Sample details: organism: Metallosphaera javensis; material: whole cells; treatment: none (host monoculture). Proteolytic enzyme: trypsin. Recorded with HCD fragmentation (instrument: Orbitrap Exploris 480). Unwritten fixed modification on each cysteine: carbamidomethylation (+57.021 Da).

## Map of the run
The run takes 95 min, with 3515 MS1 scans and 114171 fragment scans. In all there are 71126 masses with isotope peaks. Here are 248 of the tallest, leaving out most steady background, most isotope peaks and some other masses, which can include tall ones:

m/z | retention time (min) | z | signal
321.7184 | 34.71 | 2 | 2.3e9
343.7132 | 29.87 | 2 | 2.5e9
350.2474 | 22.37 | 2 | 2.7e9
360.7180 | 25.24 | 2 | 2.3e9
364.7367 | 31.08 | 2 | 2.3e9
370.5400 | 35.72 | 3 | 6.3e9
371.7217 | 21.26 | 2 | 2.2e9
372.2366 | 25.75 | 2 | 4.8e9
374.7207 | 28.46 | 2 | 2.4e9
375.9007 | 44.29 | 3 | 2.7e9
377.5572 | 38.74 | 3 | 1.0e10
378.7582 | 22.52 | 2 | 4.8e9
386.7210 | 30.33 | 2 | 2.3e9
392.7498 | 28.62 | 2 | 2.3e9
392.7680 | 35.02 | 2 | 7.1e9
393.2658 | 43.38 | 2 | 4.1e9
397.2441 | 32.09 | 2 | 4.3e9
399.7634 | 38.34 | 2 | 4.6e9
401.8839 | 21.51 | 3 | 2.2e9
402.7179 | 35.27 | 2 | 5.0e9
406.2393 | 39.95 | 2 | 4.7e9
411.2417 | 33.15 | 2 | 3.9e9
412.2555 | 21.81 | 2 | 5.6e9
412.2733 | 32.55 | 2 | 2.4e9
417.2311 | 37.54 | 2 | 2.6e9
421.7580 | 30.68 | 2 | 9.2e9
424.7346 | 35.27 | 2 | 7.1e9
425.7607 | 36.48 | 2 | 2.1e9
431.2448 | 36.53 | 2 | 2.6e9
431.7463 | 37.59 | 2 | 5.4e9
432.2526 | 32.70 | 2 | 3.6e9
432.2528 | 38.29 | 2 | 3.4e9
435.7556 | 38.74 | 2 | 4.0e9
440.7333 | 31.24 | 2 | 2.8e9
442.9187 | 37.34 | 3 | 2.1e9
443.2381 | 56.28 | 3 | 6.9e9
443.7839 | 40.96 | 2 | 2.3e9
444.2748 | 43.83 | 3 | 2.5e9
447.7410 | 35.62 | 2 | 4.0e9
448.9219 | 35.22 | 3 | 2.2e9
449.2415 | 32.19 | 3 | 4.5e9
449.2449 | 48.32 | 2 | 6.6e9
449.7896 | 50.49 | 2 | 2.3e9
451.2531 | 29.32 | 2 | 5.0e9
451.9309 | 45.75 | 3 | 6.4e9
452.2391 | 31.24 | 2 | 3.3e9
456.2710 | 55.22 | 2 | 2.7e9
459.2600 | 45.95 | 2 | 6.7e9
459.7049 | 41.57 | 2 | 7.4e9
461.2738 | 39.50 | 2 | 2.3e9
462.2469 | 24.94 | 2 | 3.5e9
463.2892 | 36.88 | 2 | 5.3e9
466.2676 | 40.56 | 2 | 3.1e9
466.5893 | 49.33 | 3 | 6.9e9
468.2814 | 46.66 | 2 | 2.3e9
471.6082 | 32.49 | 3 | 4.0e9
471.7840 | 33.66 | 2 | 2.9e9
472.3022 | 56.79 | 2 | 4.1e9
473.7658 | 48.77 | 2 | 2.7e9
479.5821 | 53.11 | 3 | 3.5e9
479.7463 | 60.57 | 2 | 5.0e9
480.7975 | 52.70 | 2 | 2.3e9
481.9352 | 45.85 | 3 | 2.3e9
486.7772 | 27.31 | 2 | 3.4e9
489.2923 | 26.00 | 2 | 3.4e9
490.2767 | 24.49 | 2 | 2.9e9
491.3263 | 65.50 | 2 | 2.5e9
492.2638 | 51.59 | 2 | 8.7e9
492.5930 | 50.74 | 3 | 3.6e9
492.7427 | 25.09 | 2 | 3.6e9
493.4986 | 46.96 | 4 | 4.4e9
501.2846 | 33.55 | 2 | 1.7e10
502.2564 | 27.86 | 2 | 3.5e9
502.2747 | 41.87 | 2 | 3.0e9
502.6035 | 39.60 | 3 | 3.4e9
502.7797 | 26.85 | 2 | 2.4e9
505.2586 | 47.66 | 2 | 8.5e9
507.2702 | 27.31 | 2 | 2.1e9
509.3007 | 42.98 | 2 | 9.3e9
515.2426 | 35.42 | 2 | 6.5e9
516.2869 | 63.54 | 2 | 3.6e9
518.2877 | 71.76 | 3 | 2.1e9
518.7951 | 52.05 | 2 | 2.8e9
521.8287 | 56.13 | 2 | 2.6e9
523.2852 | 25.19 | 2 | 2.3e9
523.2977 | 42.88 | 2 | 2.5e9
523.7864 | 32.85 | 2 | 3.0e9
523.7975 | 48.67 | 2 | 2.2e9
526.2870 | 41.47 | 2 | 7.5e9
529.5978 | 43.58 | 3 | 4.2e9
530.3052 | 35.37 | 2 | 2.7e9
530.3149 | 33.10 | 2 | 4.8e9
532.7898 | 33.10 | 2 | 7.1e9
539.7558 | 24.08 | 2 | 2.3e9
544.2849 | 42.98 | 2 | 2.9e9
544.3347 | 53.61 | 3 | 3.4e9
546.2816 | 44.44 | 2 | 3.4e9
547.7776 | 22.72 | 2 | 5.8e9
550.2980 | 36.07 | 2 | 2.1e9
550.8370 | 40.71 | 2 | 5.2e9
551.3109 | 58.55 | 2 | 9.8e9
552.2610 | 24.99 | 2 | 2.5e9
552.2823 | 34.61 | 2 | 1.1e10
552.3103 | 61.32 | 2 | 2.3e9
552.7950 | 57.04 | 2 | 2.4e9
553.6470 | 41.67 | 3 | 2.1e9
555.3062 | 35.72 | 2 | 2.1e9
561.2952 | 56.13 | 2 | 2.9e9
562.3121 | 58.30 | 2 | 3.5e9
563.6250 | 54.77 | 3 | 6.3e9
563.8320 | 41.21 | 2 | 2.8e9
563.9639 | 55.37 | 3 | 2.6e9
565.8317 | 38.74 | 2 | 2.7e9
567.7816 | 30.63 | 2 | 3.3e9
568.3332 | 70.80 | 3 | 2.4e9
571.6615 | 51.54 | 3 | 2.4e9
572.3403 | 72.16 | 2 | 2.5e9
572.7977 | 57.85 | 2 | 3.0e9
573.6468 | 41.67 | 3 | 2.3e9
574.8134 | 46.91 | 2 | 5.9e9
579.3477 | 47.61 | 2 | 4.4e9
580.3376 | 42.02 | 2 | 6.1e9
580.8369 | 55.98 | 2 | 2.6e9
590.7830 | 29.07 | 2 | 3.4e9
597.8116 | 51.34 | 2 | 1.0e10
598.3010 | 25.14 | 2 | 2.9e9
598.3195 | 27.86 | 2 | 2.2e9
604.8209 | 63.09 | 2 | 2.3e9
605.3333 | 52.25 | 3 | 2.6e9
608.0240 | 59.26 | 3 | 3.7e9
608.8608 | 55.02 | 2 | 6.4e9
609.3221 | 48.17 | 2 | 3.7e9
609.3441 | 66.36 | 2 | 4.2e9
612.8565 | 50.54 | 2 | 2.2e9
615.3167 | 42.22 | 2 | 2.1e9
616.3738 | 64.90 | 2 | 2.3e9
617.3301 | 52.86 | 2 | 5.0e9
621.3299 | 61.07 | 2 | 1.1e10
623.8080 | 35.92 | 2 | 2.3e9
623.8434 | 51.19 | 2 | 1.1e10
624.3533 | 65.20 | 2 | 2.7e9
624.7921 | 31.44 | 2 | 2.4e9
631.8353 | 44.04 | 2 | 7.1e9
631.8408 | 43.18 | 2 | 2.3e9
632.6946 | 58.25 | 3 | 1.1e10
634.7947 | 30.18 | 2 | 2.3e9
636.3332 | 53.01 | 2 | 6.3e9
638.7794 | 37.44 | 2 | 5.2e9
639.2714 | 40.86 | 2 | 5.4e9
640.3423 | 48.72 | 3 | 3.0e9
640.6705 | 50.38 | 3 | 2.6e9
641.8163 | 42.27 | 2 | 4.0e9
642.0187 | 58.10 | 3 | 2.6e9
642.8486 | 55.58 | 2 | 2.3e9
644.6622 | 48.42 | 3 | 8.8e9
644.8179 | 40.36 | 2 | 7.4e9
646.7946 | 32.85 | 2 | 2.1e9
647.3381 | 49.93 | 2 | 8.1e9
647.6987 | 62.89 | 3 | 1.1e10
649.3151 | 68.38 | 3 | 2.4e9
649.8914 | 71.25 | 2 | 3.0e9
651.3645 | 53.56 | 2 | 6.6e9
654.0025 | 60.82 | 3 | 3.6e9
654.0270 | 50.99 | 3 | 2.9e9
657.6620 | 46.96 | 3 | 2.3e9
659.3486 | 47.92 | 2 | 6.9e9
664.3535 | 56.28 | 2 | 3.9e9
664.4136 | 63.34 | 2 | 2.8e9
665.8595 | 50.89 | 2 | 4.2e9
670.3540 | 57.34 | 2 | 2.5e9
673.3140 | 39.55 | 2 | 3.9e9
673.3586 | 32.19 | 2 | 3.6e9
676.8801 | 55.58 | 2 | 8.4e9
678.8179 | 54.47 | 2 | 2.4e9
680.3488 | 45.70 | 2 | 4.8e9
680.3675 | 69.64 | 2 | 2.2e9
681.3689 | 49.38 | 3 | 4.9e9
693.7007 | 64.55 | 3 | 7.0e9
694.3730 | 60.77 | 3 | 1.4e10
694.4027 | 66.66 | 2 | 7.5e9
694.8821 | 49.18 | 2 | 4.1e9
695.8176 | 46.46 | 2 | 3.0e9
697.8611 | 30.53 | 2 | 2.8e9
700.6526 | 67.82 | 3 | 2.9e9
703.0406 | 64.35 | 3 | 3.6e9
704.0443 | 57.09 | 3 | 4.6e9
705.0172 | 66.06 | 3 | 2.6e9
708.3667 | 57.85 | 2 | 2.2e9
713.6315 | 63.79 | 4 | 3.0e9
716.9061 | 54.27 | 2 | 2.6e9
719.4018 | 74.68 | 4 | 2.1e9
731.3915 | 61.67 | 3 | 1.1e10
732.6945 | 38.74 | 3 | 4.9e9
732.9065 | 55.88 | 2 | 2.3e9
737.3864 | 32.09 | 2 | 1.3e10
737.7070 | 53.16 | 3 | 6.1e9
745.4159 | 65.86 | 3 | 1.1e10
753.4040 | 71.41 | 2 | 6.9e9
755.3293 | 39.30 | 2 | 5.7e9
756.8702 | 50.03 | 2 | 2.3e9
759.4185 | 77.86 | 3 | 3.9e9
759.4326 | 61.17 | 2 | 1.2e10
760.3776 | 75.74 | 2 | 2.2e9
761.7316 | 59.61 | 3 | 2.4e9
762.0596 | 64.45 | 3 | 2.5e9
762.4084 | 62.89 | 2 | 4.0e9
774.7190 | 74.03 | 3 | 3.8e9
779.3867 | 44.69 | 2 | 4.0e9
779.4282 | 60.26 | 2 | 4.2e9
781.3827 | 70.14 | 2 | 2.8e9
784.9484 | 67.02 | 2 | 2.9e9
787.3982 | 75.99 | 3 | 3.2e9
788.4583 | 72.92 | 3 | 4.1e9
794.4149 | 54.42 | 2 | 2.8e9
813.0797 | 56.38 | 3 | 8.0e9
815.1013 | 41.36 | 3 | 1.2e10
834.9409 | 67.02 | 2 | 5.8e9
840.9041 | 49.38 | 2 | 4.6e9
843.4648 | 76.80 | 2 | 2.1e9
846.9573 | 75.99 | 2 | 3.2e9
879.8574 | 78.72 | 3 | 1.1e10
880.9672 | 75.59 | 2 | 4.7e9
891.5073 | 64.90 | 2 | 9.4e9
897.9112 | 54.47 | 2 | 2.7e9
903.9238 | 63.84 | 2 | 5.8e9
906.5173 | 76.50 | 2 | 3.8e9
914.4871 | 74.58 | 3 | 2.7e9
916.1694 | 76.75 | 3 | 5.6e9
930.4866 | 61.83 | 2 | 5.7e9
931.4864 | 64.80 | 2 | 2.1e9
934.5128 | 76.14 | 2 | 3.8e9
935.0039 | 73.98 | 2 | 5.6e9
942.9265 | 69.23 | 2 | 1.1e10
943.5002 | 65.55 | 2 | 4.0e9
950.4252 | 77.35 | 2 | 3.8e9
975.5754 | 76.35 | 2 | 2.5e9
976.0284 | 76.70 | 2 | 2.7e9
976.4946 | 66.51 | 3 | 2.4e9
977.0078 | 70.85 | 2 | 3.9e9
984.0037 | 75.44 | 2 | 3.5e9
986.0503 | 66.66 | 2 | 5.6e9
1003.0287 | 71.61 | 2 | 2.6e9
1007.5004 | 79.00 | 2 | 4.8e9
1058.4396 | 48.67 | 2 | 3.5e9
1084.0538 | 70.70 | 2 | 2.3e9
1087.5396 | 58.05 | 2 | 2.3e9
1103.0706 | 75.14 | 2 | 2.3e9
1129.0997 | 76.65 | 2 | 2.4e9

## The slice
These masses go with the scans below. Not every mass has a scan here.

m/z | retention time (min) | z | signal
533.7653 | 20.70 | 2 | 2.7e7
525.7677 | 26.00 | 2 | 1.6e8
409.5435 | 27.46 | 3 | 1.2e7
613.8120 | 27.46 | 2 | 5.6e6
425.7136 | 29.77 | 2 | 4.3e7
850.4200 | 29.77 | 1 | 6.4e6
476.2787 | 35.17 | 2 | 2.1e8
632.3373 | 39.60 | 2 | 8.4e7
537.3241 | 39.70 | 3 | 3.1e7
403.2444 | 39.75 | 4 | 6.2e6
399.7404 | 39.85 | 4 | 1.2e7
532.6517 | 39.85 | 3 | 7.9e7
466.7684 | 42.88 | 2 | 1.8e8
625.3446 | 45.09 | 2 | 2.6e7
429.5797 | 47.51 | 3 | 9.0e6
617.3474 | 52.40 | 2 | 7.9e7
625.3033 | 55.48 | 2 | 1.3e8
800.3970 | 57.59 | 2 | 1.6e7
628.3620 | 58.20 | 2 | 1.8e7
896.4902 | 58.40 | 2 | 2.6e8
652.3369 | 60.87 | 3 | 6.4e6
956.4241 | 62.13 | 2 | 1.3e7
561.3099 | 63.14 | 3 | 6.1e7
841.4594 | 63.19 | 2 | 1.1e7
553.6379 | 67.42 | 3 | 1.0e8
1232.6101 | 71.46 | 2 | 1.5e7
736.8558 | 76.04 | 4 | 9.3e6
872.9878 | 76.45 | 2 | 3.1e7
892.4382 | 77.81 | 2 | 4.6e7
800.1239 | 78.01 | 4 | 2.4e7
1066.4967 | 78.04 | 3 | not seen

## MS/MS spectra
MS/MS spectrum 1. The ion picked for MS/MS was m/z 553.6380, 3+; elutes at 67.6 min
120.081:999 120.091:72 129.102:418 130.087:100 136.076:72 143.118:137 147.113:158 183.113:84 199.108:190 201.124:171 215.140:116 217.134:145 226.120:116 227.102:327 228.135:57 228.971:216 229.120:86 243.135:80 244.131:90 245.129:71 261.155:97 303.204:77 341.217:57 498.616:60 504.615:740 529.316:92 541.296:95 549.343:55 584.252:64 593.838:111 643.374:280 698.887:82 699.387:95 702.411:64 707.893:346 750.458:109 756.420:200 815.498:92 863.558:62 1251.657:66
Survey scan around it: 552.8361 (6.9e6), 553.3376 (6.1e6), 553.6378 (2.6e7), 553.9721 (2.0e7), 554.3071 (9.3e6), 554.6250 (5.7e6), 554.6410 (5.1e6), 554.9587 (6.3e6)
Top candidate: FPEVEE[+14.0157]VLKEIANK, moderate, 75% or FPEVE[+14.0157]EVLKEIANK, very weak, 10%
These differ only in where the modification sits.
Labelled peaks (first sequence): 147.113: y1, 261.155: y2, 702.411: y6, 815.498: y7, 529.316: y9 2+, 593.838: y10 2+, 643.374: y11 2+, 707.893: y12 2+, 756.420: y13 2+, 504.615: y13 3+, 245.129: b2, 129.102: y1-H2O, 130.087: y1-NH3, 244.131: y2-NH3, 698.887: y12-H2O 2+, 699.387: y12-NH3 2+, 217.134: a2, 199.108: internal PE-CO, 201.124: internal EV-CO, 215.140: internal E[+14.0157]V-CO, 227.102: internal PE, 229.120: internal EV, 243.135: internal E[+14.0157]V, 120.081: Imm-F

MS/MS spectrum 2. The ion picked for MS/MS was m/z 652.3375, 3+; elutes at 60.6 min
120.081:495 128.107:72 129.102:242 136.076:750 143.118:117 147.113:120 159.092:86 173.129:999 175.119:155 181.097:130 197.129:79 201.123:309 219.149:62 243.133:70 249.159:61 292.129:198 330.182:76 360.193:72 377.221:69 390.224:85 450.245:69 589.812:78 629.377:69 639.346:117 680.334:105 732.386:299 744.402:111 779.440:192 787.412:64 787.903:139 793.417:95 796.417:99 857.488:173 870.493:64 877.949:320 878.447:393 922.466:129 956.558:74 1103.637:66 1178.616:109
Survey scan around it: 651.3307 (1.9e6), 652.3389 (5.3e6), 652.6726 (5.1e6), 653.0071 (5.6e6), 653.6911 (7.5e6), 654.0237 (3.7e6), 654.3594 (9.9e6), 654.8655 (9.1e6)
Top candidate: TVYQWVNK[+14.0157]ELTEFQR, strong, 85%
Labelled peaks: 175.119: y1, 450.245: y3, 680.334: y5, 793.417: y6, 922.466: y7, 1178.616: y9, 589.812: y9 2+, 639.346: y10 2+, 732.386: y11 2+, 796.417: y12 2+, 877.949: y13 2+, 201.123: b2, 787.412: y12-H2O 2+, 787.903: y12-NH3 2+, 173.129: a2, 243.133: internal EL, 292.129: internal YQ, 120.081: Imm-F, 136.076: Imm-Y, 159.092: Imm-W, 878.447: y13 2+ 13C

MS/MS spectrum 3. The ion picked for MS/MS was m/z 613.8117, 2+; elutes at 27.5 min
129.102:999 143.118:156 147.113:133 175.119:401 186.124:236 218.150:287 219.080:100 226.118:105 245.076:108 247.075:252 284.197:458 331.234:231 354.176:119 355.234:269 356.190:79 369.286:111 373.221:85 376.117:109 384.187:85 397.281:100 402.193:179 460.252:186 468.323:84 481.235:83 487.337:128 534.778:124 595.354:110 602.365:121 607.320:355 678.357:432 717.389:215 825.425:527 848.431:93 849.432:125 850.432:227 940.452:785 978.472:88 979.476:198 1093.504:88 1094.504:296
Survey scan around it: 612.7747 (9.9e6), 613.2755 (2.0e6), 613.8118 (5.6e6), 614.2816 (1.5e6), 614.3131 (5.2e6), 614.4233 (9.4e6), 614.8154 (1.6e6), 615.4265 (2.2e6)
Top candidate: TGKDFAFSPTR, very strong, 99%
Labelled peaks: 175.119: y1, 373.221: y3, 460.252: y4, 607.320: y5, 678.357: y6, 825.425: y7, 940.452: y8, 534.778: y9 2+, 384.187: b7 2+, 356.190: y3-NH3
Further peaks fit a co-eluting peptide: MDEMDDALKR (2+, m/z 612.27): 247.075: b2, 376.117: b3, 487.337: y4, 602.365: y5, 717.389: y6, 848.431: y7

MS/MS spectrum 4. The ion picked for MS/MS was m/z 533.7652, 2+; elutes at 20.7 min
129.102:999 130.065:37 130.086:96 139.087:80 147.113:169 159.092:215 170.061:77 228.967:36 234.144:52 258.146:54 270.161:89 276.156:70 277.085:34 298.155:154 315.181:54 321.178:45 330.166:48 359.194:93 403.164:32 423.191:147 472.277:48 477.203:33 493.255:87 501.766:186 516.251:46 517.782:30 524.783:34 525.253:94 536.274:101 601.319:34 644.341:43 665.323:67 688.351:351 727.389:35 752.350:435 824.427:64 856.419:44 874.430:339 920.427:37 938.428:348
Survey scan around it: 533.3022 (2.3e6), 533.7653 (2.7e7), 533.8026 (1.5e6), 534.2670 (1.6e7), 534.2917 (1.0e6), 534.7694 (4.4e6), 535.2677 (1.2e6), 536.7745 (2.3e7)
Top candidate: KWSEIM[+15.9949]EK, very strong, 99%
Labelled peaks: 147.113: y1, 276.156: y2, 423.191: y3, 536.274: y4, 665.323: y5, 752.350: y6, 938.428: y7, 315.181: b2, 644.341: b5, 920.427: b7, 129.102: y1-H2O, 130.086: y1-NH3, 258.146: y2-H2O, 359.194: y3-CH4SO, 472.277: y4-CH4SO, 601.319: y5-CH4SO, 688.351: y6-CH4SO, 874.430: y7-CH4SO, 298.155: b2-NH3, 856.419: b7-CH4SO, 501.766: parent-CH4SO 2+, 525.253: parent-NH3 2+, 277.085: internal M[+15.9949]E, 330.166: internal SEI, 403.164: internal WSE, 477.203: internal SEIM[+15.9949], 159.092: Imm-W

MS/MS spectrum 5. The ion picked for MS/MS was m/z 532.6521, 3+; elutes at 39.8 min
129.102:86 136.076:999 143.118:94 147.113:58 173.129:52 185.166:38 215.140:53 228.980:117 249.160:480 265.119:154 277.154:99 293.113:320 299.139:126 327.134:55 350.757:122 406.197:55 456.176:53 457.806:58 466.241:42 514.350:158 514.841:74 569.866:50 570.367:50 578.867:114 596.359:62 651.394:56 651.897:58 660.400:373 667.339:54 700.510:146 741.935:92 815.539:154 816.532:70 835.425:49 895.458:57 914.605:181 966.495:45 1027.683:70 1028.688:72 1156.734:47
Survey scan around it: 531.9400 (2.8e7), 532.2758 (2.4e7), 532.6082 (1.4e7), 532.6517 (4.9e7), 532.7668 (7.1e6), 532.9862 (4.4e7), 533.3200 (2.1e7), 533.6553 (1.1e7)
Top candidate: LYYEIVDGKIK[+14.0157]LK, weak, 45% or LYYEIVDGK[+14.0157]IKLK, weak, 45%
These differ only in where the modification sits.
Labelled peaks (first sequence): 147.113: y1, 700.510: y6, 350.757: y6 2+, 815.539: y7, 914.605: y8, 457.806: y8 2+, 1027.683: y9, 514.350: y9 2+, 1156.734: y10, 578.867: y10 2+, 660.400: y11 2+, 741.935: y12 2+, 277.154: b2, 129.102: y1-H2O, 569.866: y10-H2O 2+, 651.394: y11-H2O 2+, 651.897: y11-NH3 2+, 249.160: a2, 265.119: internal YE-CO, 293.113: internal YE, 299.139: internal YY-CO, 327.134: internal YY, 406.197: internal YEI, 456.176: internal YYE, 136.076: Imm-Y, 570.367: y10-H2O 2+ 13C, 1028.688: y9 13C

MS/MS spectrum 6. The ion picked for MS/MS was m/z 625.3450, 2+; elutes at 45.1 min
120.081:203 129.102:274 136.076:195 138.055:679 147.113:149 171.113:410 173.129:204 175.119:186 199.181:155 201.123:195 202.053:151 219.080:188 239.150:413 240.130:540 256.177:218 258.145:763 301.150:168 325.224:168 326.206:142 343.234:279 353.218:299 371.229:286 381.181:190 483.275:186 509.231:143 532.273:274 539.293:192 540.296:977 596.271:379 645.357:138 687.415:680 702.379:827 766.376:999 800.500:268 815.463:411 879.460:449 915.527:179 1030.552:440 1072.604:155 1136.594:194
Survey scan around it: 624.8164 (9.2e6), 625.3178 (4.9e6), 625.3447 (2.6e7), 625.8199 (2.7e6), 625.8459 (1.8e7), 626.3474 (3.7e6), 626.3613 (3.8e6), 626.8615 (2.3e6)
Top candidate: IGSLLGLSGASM[+15.9949]K, very strong, 99%
Labelled peaks: 147.113: y1, 381.181: y3, 596.271: y6, 766.376: y8, 879.460: y9, 540.296: y11 2+, 1136.594: y12, 171.113: b2, 258.145: b3, 371.229: b4, 129.102: y1-H2O, 532.273: y6-CH4SO, 645.357: y7-CH4SO, 702.379: y8-CH4SO, 815.463: y9-CH4SO, 1072.604: y12-CH4SO, 353.218: b4-H2O, 343.234: a4, 173.129: internal SL-CO, 201.123: internal SL

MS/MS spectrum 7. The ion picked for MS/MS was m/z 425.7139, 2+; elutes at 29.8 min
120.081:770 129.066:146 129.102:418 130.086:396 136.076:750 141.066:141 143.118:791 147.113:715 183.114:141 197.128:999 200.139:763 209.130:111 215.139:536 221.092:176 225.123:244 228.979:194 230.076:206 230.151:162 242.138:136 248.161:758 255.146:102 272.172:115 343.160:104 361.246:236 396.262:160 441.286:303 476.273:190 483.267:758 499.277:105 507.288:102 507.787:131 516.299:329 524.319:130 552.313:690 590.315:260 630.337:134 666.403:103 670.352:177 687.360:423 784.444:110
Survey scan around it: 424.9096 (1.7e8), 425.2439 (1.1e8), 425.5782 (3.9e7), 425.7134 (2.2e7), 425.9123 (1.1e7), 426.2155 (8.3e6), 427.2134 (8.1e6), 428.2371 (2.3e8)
Top candidate: YGFPNPR, very strong, 99%
Labelled peaks: 272.172: y2, 483.267: y4, 242.138: y4 2+, 630.337: y5, 687.360: y6, 221.092: b2, 255.146: y2-NH3, 120.081: Imm-F, 136.076: Imm-Y

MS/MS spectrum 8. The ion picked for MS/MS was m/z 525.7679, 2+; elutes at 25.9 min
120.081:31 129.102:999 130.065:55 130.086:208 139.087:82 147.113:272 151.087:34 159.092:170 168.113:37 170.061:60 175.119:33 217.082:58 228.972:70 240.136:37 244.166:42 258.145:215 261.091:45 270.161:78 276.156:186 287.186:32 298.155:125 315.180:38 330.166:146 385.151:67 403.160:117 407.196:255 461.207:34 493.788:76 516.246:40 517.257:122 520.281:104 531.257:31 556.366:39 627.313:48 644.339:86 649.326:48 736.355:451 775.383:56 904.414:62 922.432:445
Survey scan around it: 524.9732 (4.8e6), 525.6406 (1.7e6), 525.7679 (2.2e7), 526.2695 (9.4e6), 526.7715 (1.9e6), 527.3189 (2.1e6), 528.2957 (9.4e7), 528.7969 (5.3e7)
Relative to scan 4, this peptide measures about 15.99 Da lighter. The peaks in common include scan 4's b2, b5, y1 and y2. Moved by the same mass: scan 4's b7 to 904.414, y3 to 407.196, y4 to 520.281, y5 to 649.326, y6 to 736.355.
Top candidate: KWSEIMEK, very strong, 99%
Labelled peaks: 147.113: y1, 276.156: y2, 407.196: y3, 520.281: y4, 649.326: y5, 736.355: y6, 922.432: y7, 315.180: b2, 531.257: b4, 644.339: b5, 775.383: b6, 904.414: b7, 129.102: y1-H2O, 130.086: y1-NH3, 258.145: y2-H2O, 298.155: b2-NH3, 627.313: b5-NH3, 287.186: a2, 517.257: parent-NH3 2+, 217.082: internal SE, 261.091: internal ME, 330.166: internal SEI, 385.151: internal WSE-H2O, 403.160: internal WSE, 461.207: internal SEIM, 516.246: internal WSEI, 159.092: Imm-W

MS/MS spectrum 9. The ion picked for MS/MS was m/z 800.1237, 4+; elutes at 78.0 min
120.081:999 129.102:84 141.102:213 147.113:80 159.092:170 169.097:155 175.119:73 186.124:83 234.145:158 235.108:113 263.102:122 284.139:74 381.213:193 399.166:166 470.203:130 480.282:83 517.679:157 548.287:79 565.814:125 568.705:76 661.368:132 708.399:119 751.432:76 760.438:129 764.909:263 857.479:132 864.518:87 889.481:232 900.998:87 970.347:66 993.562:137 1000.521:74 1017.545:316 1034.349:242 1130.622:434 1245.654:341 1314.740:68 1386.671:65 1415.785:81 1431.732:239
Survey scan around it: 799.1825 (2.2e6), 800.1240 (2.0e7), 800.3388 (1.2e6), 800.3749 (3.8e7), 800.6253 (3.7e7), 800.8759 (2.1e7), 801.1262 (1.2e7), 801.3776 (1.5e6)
Top candidate: FDEHMENDFDTSNALTSIHEIASIVFSK, strong, 90%
Labelled peaks: 147.113: y1, 234.145: y2, 381.213: y3, 480.282: y4, 751.432: y7, 864.518: y8, 993.562: y9, 1130.622: y10, 565.814: y10 2+, 263.102: b2, 129.102: y1-H2O, 235.108: a2, 120.081: Imm-F

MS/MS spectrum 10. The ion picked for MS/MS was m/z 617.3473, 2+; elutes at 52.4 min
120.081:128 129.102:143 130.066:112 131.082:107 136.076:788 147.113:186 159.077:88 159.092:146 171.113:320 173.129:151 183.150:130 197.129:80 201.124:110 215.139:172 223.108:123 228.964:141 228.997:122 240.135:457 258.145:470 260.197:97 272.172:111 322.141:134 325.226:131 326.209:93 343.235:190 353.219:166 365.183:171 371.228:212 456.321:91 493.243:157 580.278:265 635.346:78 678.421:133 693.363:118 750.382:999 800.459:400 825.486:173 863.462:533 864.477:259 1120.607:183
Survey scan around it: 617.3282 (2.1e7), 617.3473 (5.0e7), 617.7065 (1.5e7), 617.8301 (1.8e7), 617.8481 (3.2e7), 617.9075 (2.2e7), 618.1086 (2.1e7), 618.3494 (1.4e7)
Relative to scan 6, the neutral mass is about 16.00 Da lighter. Shared peaks include scan 6's b2, b3, b4 and y1. Shifted by that mass: that scan's y3 to 365.183, y6 to 580.278, y8 to 750.382, y9 to 863.462, y12 to 1120.607.
Top candidate: IGSLLGLSGASMK, very strong, 99%
Labelled peaks: 147.113: y1, 365.183: y3, 493.243: y5, 580.278: y6, 693.363: y7, 750.382: y8, 863.462: y9, 1120.607: y12, 171.113: b2, 258.145: b3, 371.228: b4, 129.102: y1-H2O, 240.135: b3-H2O, 353.219: b4-H2O, 343.235: a4, 131.082: internal AS-CO, 159.077: internal AS, 173.129: internal SL-CO, 201.124: internal SL

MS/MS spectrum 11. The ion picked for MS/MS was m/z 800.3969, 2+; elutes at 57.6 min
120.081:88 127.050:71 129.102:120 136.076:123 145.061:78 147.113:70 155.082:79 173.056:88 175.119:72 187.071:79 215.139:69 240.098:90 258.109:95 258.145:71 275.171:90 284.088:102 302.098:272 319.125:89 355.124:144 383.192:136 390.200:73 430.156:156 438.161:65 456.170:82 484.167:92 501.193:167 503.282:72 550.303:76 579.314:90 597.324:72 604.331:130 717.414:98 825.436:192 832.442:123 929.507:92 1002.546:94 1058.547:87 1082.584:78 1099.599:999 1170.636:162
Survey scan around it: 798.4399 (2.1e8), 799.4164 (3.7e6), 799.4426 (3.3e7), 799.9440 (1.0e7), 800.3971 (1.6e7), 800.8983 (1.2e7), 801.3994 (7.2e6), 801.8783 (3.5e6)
Top candidate: DGEQAPGIDLTIDQK, very strong, 99%
Labelled peaks: 147.113: y1, 275.171: y2, 390.200: y3, 503.282: y4, 604.331: y5, 717.414: y6, 832.442: y7, 1002.546: y9, 1099.599: y10, 550.303: y10 2+, 1170.636: y11, 173.056: b2, 302.098: b3, 430.156: b4, 501.193: b5, 129.102: y1-H2O, 258.145: y2-NH3, 284.088: b3-H2O, 484.167: b5-NH3, 145.061: a2, 155.082: internal PG, 187.071: internal GE, 215.139: internal LT, 240.098: internal EQ-H2O, 258.109: internal EQ, 383.192: internal PGID, 597.324: internal PGIDLT

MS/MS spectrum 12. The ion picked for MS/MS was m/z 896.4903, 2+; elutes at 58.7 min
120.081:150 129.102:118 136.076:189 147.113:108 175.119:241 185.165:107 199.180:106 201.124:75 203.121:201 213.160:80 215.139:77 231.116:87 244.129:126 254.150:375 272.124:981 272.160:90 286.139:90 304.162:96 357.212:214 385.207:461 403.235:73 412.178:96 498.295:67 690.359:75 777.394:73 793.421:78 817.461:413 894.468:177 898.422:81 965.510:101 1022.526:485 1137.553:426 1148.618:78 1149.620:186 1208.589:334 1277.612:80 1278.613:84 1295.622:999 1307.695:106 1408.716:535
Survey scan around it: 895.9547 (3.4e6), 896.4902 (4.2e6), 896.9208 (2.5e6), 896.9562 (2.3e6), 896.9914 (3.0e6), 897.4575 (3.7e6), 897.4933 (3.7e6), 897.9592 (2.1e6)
Top candidate: ATVITGTPSYELVIAEK, weak, 60%
Labelled peaks: 147.113: y1, 1148.618: y10, 272.160: b3, 129.102: y1-H2O, 254.150: b3-H2O, 136.076: Imm-Y

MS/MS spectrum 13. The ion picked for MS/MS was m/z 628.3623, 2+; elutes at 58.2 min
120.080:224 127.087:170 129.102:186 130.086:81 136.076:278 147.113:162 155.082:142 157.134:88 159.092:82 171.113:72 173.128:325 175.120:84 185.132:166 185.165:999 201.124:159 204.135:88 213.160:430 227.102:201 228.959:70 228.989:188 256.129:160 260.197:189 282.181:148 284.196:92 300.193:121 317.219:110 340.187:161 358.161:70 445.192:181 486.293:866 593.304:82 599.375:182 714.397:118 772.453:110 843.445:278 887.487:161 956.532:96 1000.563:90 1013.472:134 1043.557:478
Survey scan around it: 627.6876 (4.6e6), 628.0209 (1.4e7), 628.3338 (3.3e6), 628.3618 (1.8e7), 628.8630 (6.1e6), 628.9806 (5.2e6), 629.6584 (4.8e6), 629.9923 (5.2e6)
Top candidate: IVSIEDIPEIK, very strong, 99%
Labelled peaks: 147.113: y1, 260.197: y2, 486.293: y4, 599.375: y5, 714.397: y6, 843.445: y7, 956.532: y8, 1043.557: y9, 213.160: b2, 300.193: b3, 129.102: y1-H2O, 130.086: y1-NH3, 282.181: b3-H2O, 185.165: a2, 173.128: internal SI-CO, 201.124: internal SI, 227.102: internal PE, 340.187: internal IPE, 358.161: internal IED, 445.192: internal SIED

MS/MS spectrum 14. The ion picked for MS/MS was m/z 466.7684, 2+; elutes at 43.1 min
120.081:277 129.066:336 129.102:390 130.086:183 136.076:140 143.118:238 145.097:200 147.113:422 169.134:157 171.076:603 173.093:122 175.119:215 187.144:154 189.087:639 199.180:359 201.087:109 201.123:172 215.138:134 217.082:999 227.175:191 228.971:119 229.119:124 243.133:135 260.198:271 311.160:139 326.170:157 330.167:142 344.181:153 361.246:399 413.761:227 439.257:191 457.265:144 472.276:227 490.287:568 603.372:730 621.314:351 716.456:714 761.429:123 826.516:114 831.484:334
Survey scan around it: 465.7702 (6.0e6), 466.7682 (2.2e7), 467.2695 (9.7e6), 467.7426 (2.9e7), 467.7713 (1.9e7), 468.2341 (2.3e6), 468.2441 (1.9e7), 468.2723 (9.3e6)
Top candidate: TDLIETLK, very strong, 99%
Labelled peaks: 147.113: y1, 260.198: y2, 361.246: y3, 490.287: y4, 603.372: y5, 716.456: y6, 831.484: y7, 217.082: b2, 330.167: b3, 129.102: y1-H2O, 130.086: y1-NH3, 472.276: y4-H2O, 189.087: a2, 187.144: internal TL-CO, 199.180: internal LI-CO, 201.123: internal DL-CO, 215.138: internal TL, 227.175: internal LI, 229.119: internal DL, 243.133: internal IE, 326.170: internal IET-H2O, 344.181: internal IET, 457.265: internal LIET

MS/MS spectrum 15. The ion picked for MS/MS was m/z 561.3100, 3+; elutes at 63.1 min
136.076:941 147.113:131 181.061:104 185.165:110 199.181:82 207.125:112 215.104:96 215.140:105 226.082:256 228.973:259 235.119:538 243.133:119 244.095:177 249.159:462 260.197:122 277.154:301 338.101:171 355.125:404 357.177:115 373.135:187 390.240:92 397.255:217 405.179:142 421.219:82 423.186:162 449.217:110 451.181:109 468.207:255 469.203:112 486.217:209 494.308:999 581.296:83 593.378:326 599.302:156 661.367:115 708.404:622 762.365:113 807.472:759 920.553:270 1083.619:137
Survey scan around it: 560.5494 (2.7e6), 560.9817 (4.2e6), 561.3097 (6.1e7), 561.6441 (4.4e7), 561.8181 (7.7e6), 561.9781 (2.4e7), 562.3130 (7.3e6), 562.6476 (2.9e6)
Top candidate: ENELIYIVDVPHLK, very strong, 99%
Labelled peaks: 147.113: y1, 260.197: y2, 397.255: y3, 494.308: y4, 593.378: y5, 708.404: y6, 807.472: y7, 920.553: y8, 1083.619: y9, 244.095: b2, 373.135: b3, 486.217: b4, 599.302: b5, 762.365: b6, 226.082: b2-H2O, 355.125: b3-H2O, 468.207: b4-H2O, 581.296: b5-H2O, 207.125: internal PH-CO, 215.104: internal VD, 215.140: internal EL-CO, 235.119: internal PH, 243.133: internal EL, 249.159: internal IY-CO, 277.154: internal IY, 357.177: internal NEL, 390.240: internal LIY, 449.217: internal DVPH, 136.076: Imm-Y

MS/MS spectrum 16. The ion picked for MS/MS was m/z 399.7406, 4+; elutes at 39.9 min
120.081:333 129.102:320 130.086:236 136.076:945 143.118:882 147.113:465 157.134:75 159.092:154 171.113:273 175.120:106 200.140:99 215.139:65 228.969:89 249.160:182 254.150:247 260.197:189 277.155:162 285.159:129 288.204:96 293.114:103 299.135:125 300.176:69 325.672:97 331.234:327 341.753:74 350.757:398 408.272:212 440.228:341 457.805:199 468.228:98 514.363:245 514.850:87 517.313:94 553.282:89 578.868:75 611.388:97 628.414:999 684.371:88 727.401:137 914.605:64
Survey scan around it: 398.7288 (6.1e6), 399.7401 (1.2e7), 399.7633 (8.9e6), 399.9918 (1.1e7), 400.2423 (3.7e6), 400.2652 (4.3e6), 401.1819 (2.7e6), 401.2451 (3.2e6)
Top candidate: LYYEIVDGK[+14.0157]IKLK, weak, 45% or LYYEIVDGKIK[+14.0157]LK, weak, 45%
These differ only in where the modification sits.
Labelled peaks (first sequence): 147.113: y1, 260.197: y2, 350.757: y6 2+, 408.272: y7 2+, 914.605: y8, 457.805: y8 2+, 578.868: y10 2+, 277.155: b2, 129.102: y1-H2O, 130.086: y1-NH3, 249.160: a2, 136.076: Imm-Y

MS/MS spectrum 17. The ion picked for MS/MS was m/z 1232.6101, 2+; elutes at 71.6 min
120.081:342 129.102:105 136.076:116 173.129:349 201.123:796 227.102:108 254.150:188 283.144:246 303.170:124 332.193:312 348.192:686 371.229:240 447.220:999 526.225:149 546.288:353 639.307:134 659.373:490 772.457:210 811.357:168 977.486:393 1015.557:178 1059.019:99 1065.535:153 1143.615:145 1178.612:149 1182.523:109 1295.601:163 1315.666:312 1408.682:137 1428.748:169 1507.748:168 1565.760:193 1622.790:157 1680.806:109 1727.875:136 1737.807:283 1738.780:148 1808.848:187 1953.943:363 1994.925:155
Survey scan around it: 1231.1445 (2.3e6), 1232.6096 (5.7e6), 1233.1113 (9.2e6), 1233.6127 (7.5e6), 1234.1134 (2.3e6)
Top candidate: ATVVVWAGDGGTGDIGFASLSGAAER, strong, 90%
Labelled peaks: 1065.535: y11, 1178.612: y12, 1565.760: y17, 1737.807: y19, 1808.848: y20, 1994.925: y21, 371.229: b4, 254.150: b3-H2O, 120.081: Imm-F

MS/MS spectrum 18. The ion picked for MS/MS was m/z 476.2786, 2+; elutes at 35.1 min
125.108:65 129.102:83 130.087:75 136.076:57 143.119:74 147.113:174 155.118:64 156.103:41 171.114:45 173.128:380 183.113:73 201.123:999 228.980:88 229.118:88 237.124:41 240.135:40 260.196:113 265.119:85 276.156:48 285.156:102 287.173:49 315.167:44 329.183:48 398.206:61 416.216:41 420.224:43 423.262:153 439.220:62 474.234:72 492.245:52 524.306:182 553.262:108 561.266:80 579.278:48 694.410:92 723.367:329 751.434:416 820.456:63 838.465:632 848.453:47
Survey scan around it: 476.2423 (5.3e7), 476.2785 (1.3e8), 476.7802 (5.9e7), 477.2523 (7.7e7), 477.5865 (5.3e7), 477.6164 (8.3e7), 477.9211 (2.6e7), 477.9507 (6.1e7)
Top candidate: LSGGITYLK, very strong, 99%
Labelled peaks: 147.113: y1, 260.196: y2, 423.262: y3, 524.306: y4, 694.410: y6, 751.434: y7, 838.465: y8, 201.123: b2, 315.167: b4, 129.102: y1-H2O, 130.087: y1-NH3, 820.456: y8-H2O, 183.113: b2-H2O, 240.135: b3-H2O, 173.128: a2, 287.173: a4, 143.119: internal GI-CO, 171.114: internal GI, 237.124: internal TY-CO, 265.119: internal TY, 329.183: internal GGIT, 136.076: Imm-Y

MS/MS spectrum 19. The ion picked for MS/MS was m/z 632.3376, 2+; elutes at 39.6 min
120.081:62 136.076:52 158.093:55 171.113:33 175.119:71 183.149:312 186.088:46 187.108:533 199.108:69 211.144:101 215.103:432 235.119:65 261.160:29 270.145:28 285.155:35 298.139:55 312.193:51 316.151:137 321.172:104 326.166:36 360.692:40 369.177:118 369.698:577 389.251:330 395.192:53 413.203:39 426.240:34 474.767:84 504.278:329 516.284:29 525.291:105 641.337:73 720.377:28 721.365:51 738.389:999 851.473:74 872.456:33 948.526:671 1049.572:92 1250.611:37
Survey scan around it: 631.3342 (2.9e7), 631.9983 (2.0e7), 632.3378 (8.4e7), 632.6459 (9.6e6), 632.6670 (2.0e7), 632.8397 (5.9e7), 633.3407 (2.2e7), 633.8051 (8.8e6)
Top candidate: DVTPIPHDTIR, very strong, 99%
Labelled peaks: 175.119: y1, 389.251: y3, 504.278: y4, 641.337: y5, 321.172: y5 2+, 738.389: y6, 369.698: y6 2+, 851.473: y7, 426.240: y7 2+, 948.526: y8, 474.767: y8 2+, 1049.572: y9, 525.291: y9 2+, 215.103: b2, 316.151: b3, 413.203: b4, 158.093: y1-NH3, 720.377: y6-H2O, 721.365: y6-NH3, 360.692: y6-H2O 2+, 516.284: y9-H2O 2+, 298.139: b3-H2O, 395.192: b4-H2O, 187.108: a2, 171.113: internal TP-CO, 183.149: internal PI-CO, 199.108: internal TP, 211.144: internal PI, 235.119: internal PH, 312.193: internal TPI

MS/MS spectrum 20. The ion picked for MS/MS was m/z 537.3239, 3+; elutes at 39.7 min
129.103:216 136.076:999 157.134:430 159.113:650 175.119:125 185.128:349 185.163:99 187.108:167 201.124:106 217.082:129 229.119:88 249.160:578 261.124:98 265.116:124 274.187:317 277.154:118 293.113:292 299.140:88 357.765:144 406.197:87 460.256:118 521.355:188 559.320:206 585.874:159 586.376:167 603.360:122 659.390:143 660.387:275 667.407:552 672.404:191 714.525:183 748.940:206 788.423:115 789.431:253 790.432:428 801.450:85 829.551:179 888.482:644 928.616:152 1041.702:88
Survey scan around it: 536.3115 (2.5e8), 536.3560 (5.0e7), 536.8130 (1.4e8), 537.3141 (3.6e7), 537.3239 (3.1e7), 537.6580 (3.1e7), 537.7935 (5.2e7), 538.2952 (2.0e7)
Top candidate: LYYEIVDGK[+14.0157]IK[+14.0157]LK, strong, 85%
Labelled peaks: 714.525: y6, 357.765: y6 2+, 829.551: y7, 928.616: y8, 1041.702: y9, 521.355: y9 2+, 585.874: y10 2+, 667.407: y11 2+, 748.940: y12 2+, 277.154: b2, 129.103: y1-H2O, 249.160: a2, 406.197: internal YEI, 136.076: Imm-Y, 586.376: y10 2+ 13C

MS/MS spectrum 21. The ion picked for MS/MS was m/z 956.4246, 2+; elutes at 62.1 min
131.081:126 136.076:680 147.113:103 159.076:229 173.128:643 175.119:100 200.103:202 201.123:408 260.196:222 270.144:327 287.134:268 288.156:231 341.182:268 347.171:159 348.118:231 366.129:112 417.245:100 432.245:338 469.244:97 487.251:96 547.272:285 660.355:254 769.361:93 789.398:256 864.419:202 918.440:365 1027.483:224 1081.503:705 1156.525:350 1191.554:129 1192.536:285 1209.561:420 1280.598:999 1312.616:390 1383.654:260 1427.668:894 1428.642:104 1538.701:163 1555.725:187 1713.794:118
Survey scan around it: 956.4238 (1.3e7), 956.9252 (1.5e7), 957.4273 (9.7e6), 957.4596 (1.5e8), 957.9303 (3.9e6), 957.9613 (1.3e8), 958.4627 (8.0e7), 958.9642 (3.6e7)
Top candidate: DSYYAGVEYGQFDIER, very strong, 99%
Labelled peaks: 175.119: y1, 417.245: y3, 864.419: y7, 1027.483: y8, 1156.525: y9, 1312.616: y11, 1383.654: y12, 366.129: b3, 287.134: y2-NH3, 348.118: b3-H2O, 136.076: Imm-Y

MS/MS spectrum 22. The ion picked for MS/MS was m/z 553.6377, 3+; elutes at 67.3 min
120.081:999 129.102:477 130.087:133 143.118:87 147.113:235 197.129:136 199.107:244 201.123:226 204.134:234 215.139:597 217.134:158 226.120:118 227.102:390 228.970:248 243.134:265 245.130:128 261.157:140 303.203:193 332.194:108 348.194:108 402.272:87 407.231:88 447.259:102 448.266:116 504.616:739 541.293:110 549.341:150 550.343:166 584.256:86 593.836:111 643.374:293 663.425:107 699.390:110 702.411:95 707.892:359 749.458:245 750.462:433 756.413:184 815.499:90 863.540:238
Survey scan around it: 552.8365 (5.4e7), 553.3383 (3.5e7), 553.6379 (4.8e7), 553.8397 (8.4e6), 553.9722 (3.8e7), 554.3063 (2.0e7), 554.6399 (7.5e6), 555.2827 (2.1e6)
Top candidate: FPEVEE[+14.0157]VLKEIANK, weak, 45% or FPEVE[+14.0157]EVLKEIANK, weak, 45%
These differ only in where the modification sits.
Labelled peaks (first sequence): 147.113: y1, 261.157: y2, 332.194: y3, 702.411: y6, 815.499: y7, 593.836: y10 2+, 643.374: y11 2+, 707.892: y12 2+, 756.413: y13 2+, 504.616: y13 3+, 245.130: b2, 129.102: y1-H2O, 130.087: y1-NH3, 699.390: y12-NH3 2+, 217.134: a2, 120.081: Imm-F

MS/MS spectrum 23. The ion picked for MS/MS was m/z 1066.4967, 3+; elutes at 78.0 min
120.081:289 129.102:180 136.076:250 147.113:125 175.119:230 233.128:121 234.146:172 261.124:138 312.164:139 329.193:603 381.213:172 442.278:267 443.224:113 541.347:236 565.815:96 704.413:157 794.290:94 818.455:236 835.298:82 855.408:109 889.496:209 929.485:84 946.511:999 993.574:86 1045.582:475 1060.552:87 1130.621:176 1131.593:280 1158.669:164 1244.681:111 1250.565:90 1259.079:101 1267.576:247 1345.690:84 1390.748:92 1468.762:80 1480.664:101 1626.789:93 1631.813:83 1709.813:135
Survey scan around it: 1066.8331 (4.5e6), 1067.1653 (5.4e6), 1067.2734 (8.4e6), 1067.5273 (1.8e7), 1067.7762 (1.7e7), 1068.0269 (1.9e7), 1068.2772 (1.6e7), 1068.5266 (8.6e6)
Same neutral mass as scan 9, at another charge and at about the same time. Shared peaks include that scan's y1, y2, y3, y10 and y10 2+.
Top candidate: FDEHMENDFDTSNALTSIHEIASIVFSK, weak, 60%
Labelled peaks: 147.113: y1, 234.146: y2, 381.213: y3, 1130.621: y10, 565.815: y10 2+, 129.102: y1-H2O, 120.081: Imm-F
Further peaks fit a co-eluting peptide: SSQDDNFMILVPMFHVHQWGFPYVTMLVGANYVLPGR (4+, m/z 1067.28): 175.119: y1, 329.193: y3, 442.278: y4, 541.347: y5, 704.413: y6, 794.290: b7, 818.455: y7, 889.496: y8, 946.511: y9, 1045.582: y10, 1158.669: y11, 1390.748: y13

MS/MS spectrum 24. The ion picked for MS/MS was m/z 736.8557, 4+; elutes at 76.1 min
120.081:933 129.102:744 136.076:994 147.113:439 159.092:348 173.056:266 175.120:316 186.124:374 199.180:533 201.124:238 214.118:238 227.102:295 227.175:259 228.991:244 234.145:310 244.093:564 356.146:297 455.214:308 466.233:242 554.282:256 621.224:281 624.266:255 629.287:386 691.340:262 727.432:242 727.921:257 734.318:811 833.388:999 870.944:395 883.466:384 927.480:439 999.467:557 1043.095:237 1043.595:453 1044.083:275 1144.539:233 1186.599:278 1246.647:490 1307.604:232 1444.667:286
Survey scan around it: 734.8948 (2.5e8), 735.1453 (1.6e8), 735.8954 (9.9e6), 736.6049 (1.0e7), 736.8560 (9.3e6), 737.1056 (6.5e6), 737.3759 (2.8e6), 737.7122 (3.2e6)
Top candidate: KMDMDIVIPEEVVHYSEWLYTMSK at M+1, strong, 90%
Labelled peaks: 147.113: y1, 234.145: y2, 466.233: y4, 629.287: y5, 1144.539: y9, 1307.604: y10, 1444.667: y11, 999.467: y16 2+, 734.318: b6, 833.388: b7, 129.102: y1-H2O, 356.146: internal PEE, 455.214: internal PEEV, 554.282: internal PEEVV, 691.340: internal PEEVVH, 136.076: Imm-Y, 159.092: Imm-W

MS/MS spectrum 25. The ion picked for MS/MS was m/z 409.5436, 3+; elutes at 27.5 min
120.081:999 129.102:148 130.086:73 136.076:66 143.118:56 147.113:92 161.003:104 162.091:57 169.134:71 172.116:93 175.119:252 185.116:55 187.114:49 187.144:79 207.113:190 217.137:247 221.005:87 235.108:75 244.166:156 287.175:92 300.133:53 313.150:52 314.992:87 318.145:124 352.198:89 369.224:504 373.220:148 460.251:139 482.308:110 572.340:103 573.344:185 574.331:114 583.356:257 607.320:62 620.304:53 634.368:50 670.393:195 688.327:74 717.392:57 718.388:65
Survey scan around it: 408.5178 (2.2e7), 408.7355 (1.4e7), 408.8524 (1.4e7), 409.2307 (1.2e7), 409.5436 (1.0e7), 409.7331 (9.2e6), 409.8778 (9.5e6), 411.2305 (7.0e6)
The same neutral mass as scan 3, in a different charge state and at about the same time. Shared peaks include that scan's y1, y3, y4 and y5.
Top candidate: TGKDFAFSPTR, very strong, 99%
Labelled peaks: 175.119: y1, 373.220: y3, 187.114: y3 2+, 460.251: y4, 607.320: y5, 287.175: b3, 620.304: b6, 120.081: Imm-F
Further peaks fit a co-eluting peptide: FSTIPPR (2+, m/z 409.23): 235.108: b2, 369.224: y3, 482.308: y4, 583.356: y5, 670.393: y6

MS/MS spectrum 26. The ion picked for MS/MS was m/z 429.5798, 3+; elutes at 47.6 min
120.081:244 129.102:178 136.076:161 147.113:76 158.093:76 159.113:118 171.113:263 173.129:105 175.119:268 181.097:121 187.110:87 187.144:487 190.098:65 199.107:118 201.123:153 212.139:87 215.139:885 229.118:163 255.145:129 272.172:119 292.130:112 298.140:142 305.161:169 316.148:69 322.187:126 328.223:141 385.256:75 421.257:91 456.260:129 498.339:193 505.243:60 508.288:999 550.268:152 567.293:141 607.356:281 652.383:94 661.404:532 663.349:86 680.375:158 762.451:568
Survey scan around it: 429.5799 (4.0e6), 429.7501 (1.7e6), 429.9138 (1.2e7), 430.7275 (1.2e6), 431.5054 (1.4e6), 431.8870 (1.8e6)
Top candidate: KFYQIVSVFR, very strong, 99%
Labelled peaks: 175.119: y1, 322.187: y2, 421.257: y3, 508.288: y4, 607.356: y5, 567.293: b4, 680.375: b5, 158.093: y1-NH3, 305.161: y2-NH3, 550.268: b4-NH3, 663.349: b5-NH3, 652.383: a5, 120.081: Imm-F, 136.076: Imm-Y

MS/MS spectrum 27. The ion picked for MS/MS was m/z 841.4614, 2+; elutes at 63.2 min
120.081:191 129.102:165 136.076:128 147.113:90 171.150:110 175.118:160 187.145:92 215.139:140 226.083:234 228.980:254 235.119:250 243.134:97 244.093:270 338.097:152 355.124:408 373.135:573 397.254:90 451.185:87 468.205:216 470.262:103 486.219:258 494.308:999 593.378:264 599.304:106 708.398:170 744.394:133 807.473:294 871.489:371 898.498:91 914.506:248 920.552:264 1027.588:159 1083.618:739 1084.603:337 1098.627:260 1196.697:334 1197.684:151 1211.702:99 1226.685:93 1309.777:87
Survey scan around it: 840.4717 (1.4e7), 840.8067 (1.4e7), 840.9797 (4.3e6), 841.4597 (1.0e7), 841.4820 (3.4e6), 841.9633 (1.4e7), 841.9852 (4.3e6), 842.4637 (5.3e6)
Same neutral mass as scan 15, in a different charge state and at about the same time. The peaks in common include scan 15's y1, y3, y4, y5, y6, y7, y8 and y9.
Top candidate: ENELIYIVDVPHLK, very strong, 99%
Labelled peaks: 147.113: y1, 397.254: y3, 494.308: y4, 593.378: y5, 708.398: y6, 807.473: y7, 920.552: y8, 1083.618: y9, 1196.697: y10, 1309.777: y11, 244.093: b2, 373.135: b3, 486.219: b4, 599.304: b5, 129.102: y1-H2O, 226.083: b2-H2O, 355.124: b3-H2O, 468.205: b4-H2O, 215.139: internal EL-CO, 235.119: internal PH, 243.134: internal EL, 470.262: internal NELI, 136.076: Imm-Y

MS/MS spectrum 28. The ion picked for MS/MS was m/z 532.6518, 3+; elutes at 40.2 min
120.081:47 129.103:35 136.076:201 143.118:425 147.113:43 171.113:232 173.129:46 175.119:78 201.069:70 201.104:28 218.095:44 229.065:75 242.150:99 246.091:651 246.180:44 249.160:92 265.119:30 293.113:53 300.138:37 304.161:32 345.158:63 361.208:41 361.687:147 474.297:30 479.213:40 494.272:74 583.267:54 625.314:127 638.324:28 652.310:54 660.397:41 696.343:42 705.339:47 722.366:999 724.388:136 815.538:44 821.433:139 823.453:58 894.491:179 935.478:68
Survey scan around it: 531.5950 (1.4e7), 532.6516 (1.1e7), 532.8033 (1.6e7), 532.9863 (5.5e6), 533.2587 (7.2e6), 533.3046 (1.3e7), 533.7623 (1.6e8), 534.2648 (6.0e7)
Top candidate: LYYEIVDGK[+14.0157]IKLK, very weak, 10% or LYYEIVDGKIK[+14.0157]LK, very weak, 10% or LYYEIVD[+14.0157]GKIKLK, very weak, 5%
These differ only in where the modification sits.
Labelled peaks (first sequence): 147.113: y1, 815.538: y7, 660.397: y11 2+, 129.103: y1-H2O, 249.160: a2, 136.076: Imm-Y

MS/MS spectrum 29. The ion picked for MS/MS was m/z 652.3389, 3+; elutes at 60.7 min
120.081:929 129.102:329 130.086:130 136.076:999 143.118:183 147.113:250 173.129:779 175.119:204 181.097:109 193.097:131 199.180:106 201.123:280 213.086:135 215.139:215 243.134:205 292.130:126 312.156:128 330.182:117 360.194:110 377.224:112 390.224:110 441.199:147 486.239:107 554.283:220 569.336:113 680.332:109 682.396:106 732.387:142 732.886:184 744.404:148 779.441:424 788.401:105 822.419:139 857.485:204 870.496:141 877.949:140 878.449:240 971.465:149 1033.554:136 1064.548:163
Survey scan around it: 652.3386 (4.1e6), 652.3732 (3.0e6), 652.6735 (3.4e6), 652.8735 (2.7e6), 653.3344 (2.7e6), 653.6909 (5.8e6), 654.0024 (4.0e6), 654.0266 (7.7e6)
Top candidate: TVYQWVNK[+14.0157]ELTEFQR, very weak, 30% or TVYQWVNKE[+14.0157]LTEFQR, very weak, 5%
These differ only in where the modification sits.
Labelled peaks (first sequence): 175.119: y1, 680.332: y5, 732.387: y11 2+, 877.949: y13 2+, 201.123: b2, 1033.554: b8, 173.129: a2, 215.139: internal LT, 243.134: internal EL, 292.130: internal YQ, 120.081: Imm-F, 136.076: Imm-Y, 732.886: y11 2+ 13C, 878.449: y13 2+ 13C

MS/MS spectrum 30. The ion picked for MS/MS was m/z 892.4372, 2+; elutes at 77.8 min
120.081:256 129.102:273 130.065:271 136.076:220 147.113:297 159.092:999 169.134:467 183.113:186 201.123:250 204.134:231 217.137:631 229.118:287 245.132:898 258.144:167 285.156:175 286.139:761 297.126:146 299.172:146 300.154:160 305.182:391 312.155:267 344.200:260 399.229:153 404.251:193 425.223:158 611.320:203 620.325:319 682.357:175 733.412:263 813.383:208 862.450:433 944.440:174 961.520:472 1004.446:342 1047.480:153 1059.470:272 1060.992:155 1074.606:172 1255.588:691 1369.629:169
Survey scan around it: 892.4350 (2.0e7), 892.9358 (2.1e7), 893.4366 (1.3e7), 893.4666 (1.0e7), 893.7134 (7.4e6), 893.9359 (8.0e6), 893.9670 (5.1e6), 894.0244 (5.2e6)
Top candidate: LMVANPVDMMASVFMK, very strong, 99%
Labelled peaks: 147.113: y1, 425.223: y3, 611.320: y5, 682.357: y6, 944.440: y8, 1059.470: y9, 1255.588: y11, 1369.629: y12, 245.132: b2, 344.200: b3, 129.102: y1-H2O, 217.137: a2, 258.144: internal ASV, 285.156: internal VAN, 312.155: internal PVD, 120.081: Imm-F

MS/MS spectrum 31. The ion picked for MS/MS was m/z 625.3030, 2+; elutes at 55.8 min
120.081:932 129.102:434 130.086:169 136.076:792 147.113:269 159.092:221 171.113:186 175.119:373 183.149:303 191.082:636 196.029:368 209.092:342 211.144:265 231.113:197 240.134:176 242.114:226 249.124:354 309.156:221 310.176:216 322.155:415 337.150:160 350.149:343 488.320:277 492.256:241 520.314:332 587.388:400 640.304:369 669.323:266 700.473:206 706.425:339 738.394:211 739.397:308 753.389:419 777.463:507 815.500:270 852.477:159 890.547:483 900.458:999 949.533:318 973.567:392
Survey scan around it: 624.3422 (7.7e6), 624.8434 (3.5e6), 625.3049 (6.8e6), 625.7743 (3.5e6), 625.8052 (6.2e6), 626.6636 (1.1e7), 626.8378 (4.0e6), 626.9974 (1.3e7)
Top candidate: YWFLSSQYR, very strong, 99%
Labelled peaks: 175.119: y1, 640.304: y5, 753.389: y6, 900.458: y7, 350.149: b2, 322.155: a2, 120.081: Imm-F, 136.076: Imm-Y, 159.092: Imm-W

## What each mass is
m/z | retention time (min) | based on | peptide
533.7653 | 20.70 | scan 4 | KWSEIM[+15.9949]EK
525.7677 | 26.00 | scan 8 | KWSEIMEK
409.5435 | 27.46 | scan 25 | TGKDFAFSPTR
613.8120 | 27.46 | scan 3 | TGKDFAFSPTR
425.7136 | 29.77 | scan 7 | YGFPNPR
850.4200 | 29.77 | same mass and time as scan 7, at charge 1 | YGFPNPR
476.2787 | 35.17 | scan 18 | LSGGITYLK
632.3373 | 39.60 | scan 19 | DVTPIPHDTIR
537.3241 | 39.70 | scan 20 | LYYEIVDGK[+14.0157]IK[+14.0157]LK
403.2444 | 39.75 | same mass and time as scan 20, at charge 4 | LYYEIVDGK[+14.0157]IK[+14.0157]LK
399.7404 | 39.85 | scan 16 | LYYEIVDGK[+14.0157]IKLK (site uncertain)
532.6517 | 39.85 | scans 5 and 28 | LYYEIVDGKIK[+14.0157]LK (site uncertain)
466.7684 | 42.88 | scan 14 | TDLIETLK
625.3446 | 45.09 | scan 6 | IGSLLGLSGASM[+15.9949]K
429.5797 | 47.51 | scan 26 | KFYQIVSVFR
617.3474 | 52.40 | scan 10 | IGSLLGLSGASMK
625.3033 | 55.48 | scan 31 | YWFLSSQYR
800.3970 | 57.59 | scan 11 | DGEQAPGIDLTIDQK
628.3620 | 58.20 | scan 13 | IVSIEDIPEIK
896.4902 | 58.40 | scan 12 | ATVITGTPSYELVIAEK (uncertain)
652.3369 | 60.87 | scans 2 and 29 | TVYQWVNK[+14.0157]ELTEFQR
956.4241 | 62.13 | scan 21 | DSYYAGVEYGQFDIER
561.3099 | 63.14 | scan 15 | ENELIYIVDVPHLK
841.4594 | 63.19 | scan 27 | ENELIYIVDVPHLK
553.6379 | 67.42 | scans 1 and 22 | FPEVEE[+14.0157]VLKEIANK (site uncertain)
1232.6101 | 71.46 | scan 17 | ATVVVWAGDGGTGDIGFASLSGAAER
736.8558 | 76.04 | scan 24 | KMDMDIVIPEEVVHYSEWLYTMSK at M+1
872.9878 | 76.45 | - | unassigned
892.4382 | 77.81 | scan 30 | LMVANPVDMMASVFMK
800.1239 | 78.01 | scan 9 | FDEHMENDFDTSNALTSIHEIASIVFSK
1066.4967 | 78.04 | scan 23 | FDEHMENDFDTSNALTSIHEIASIVFSK (uncertain)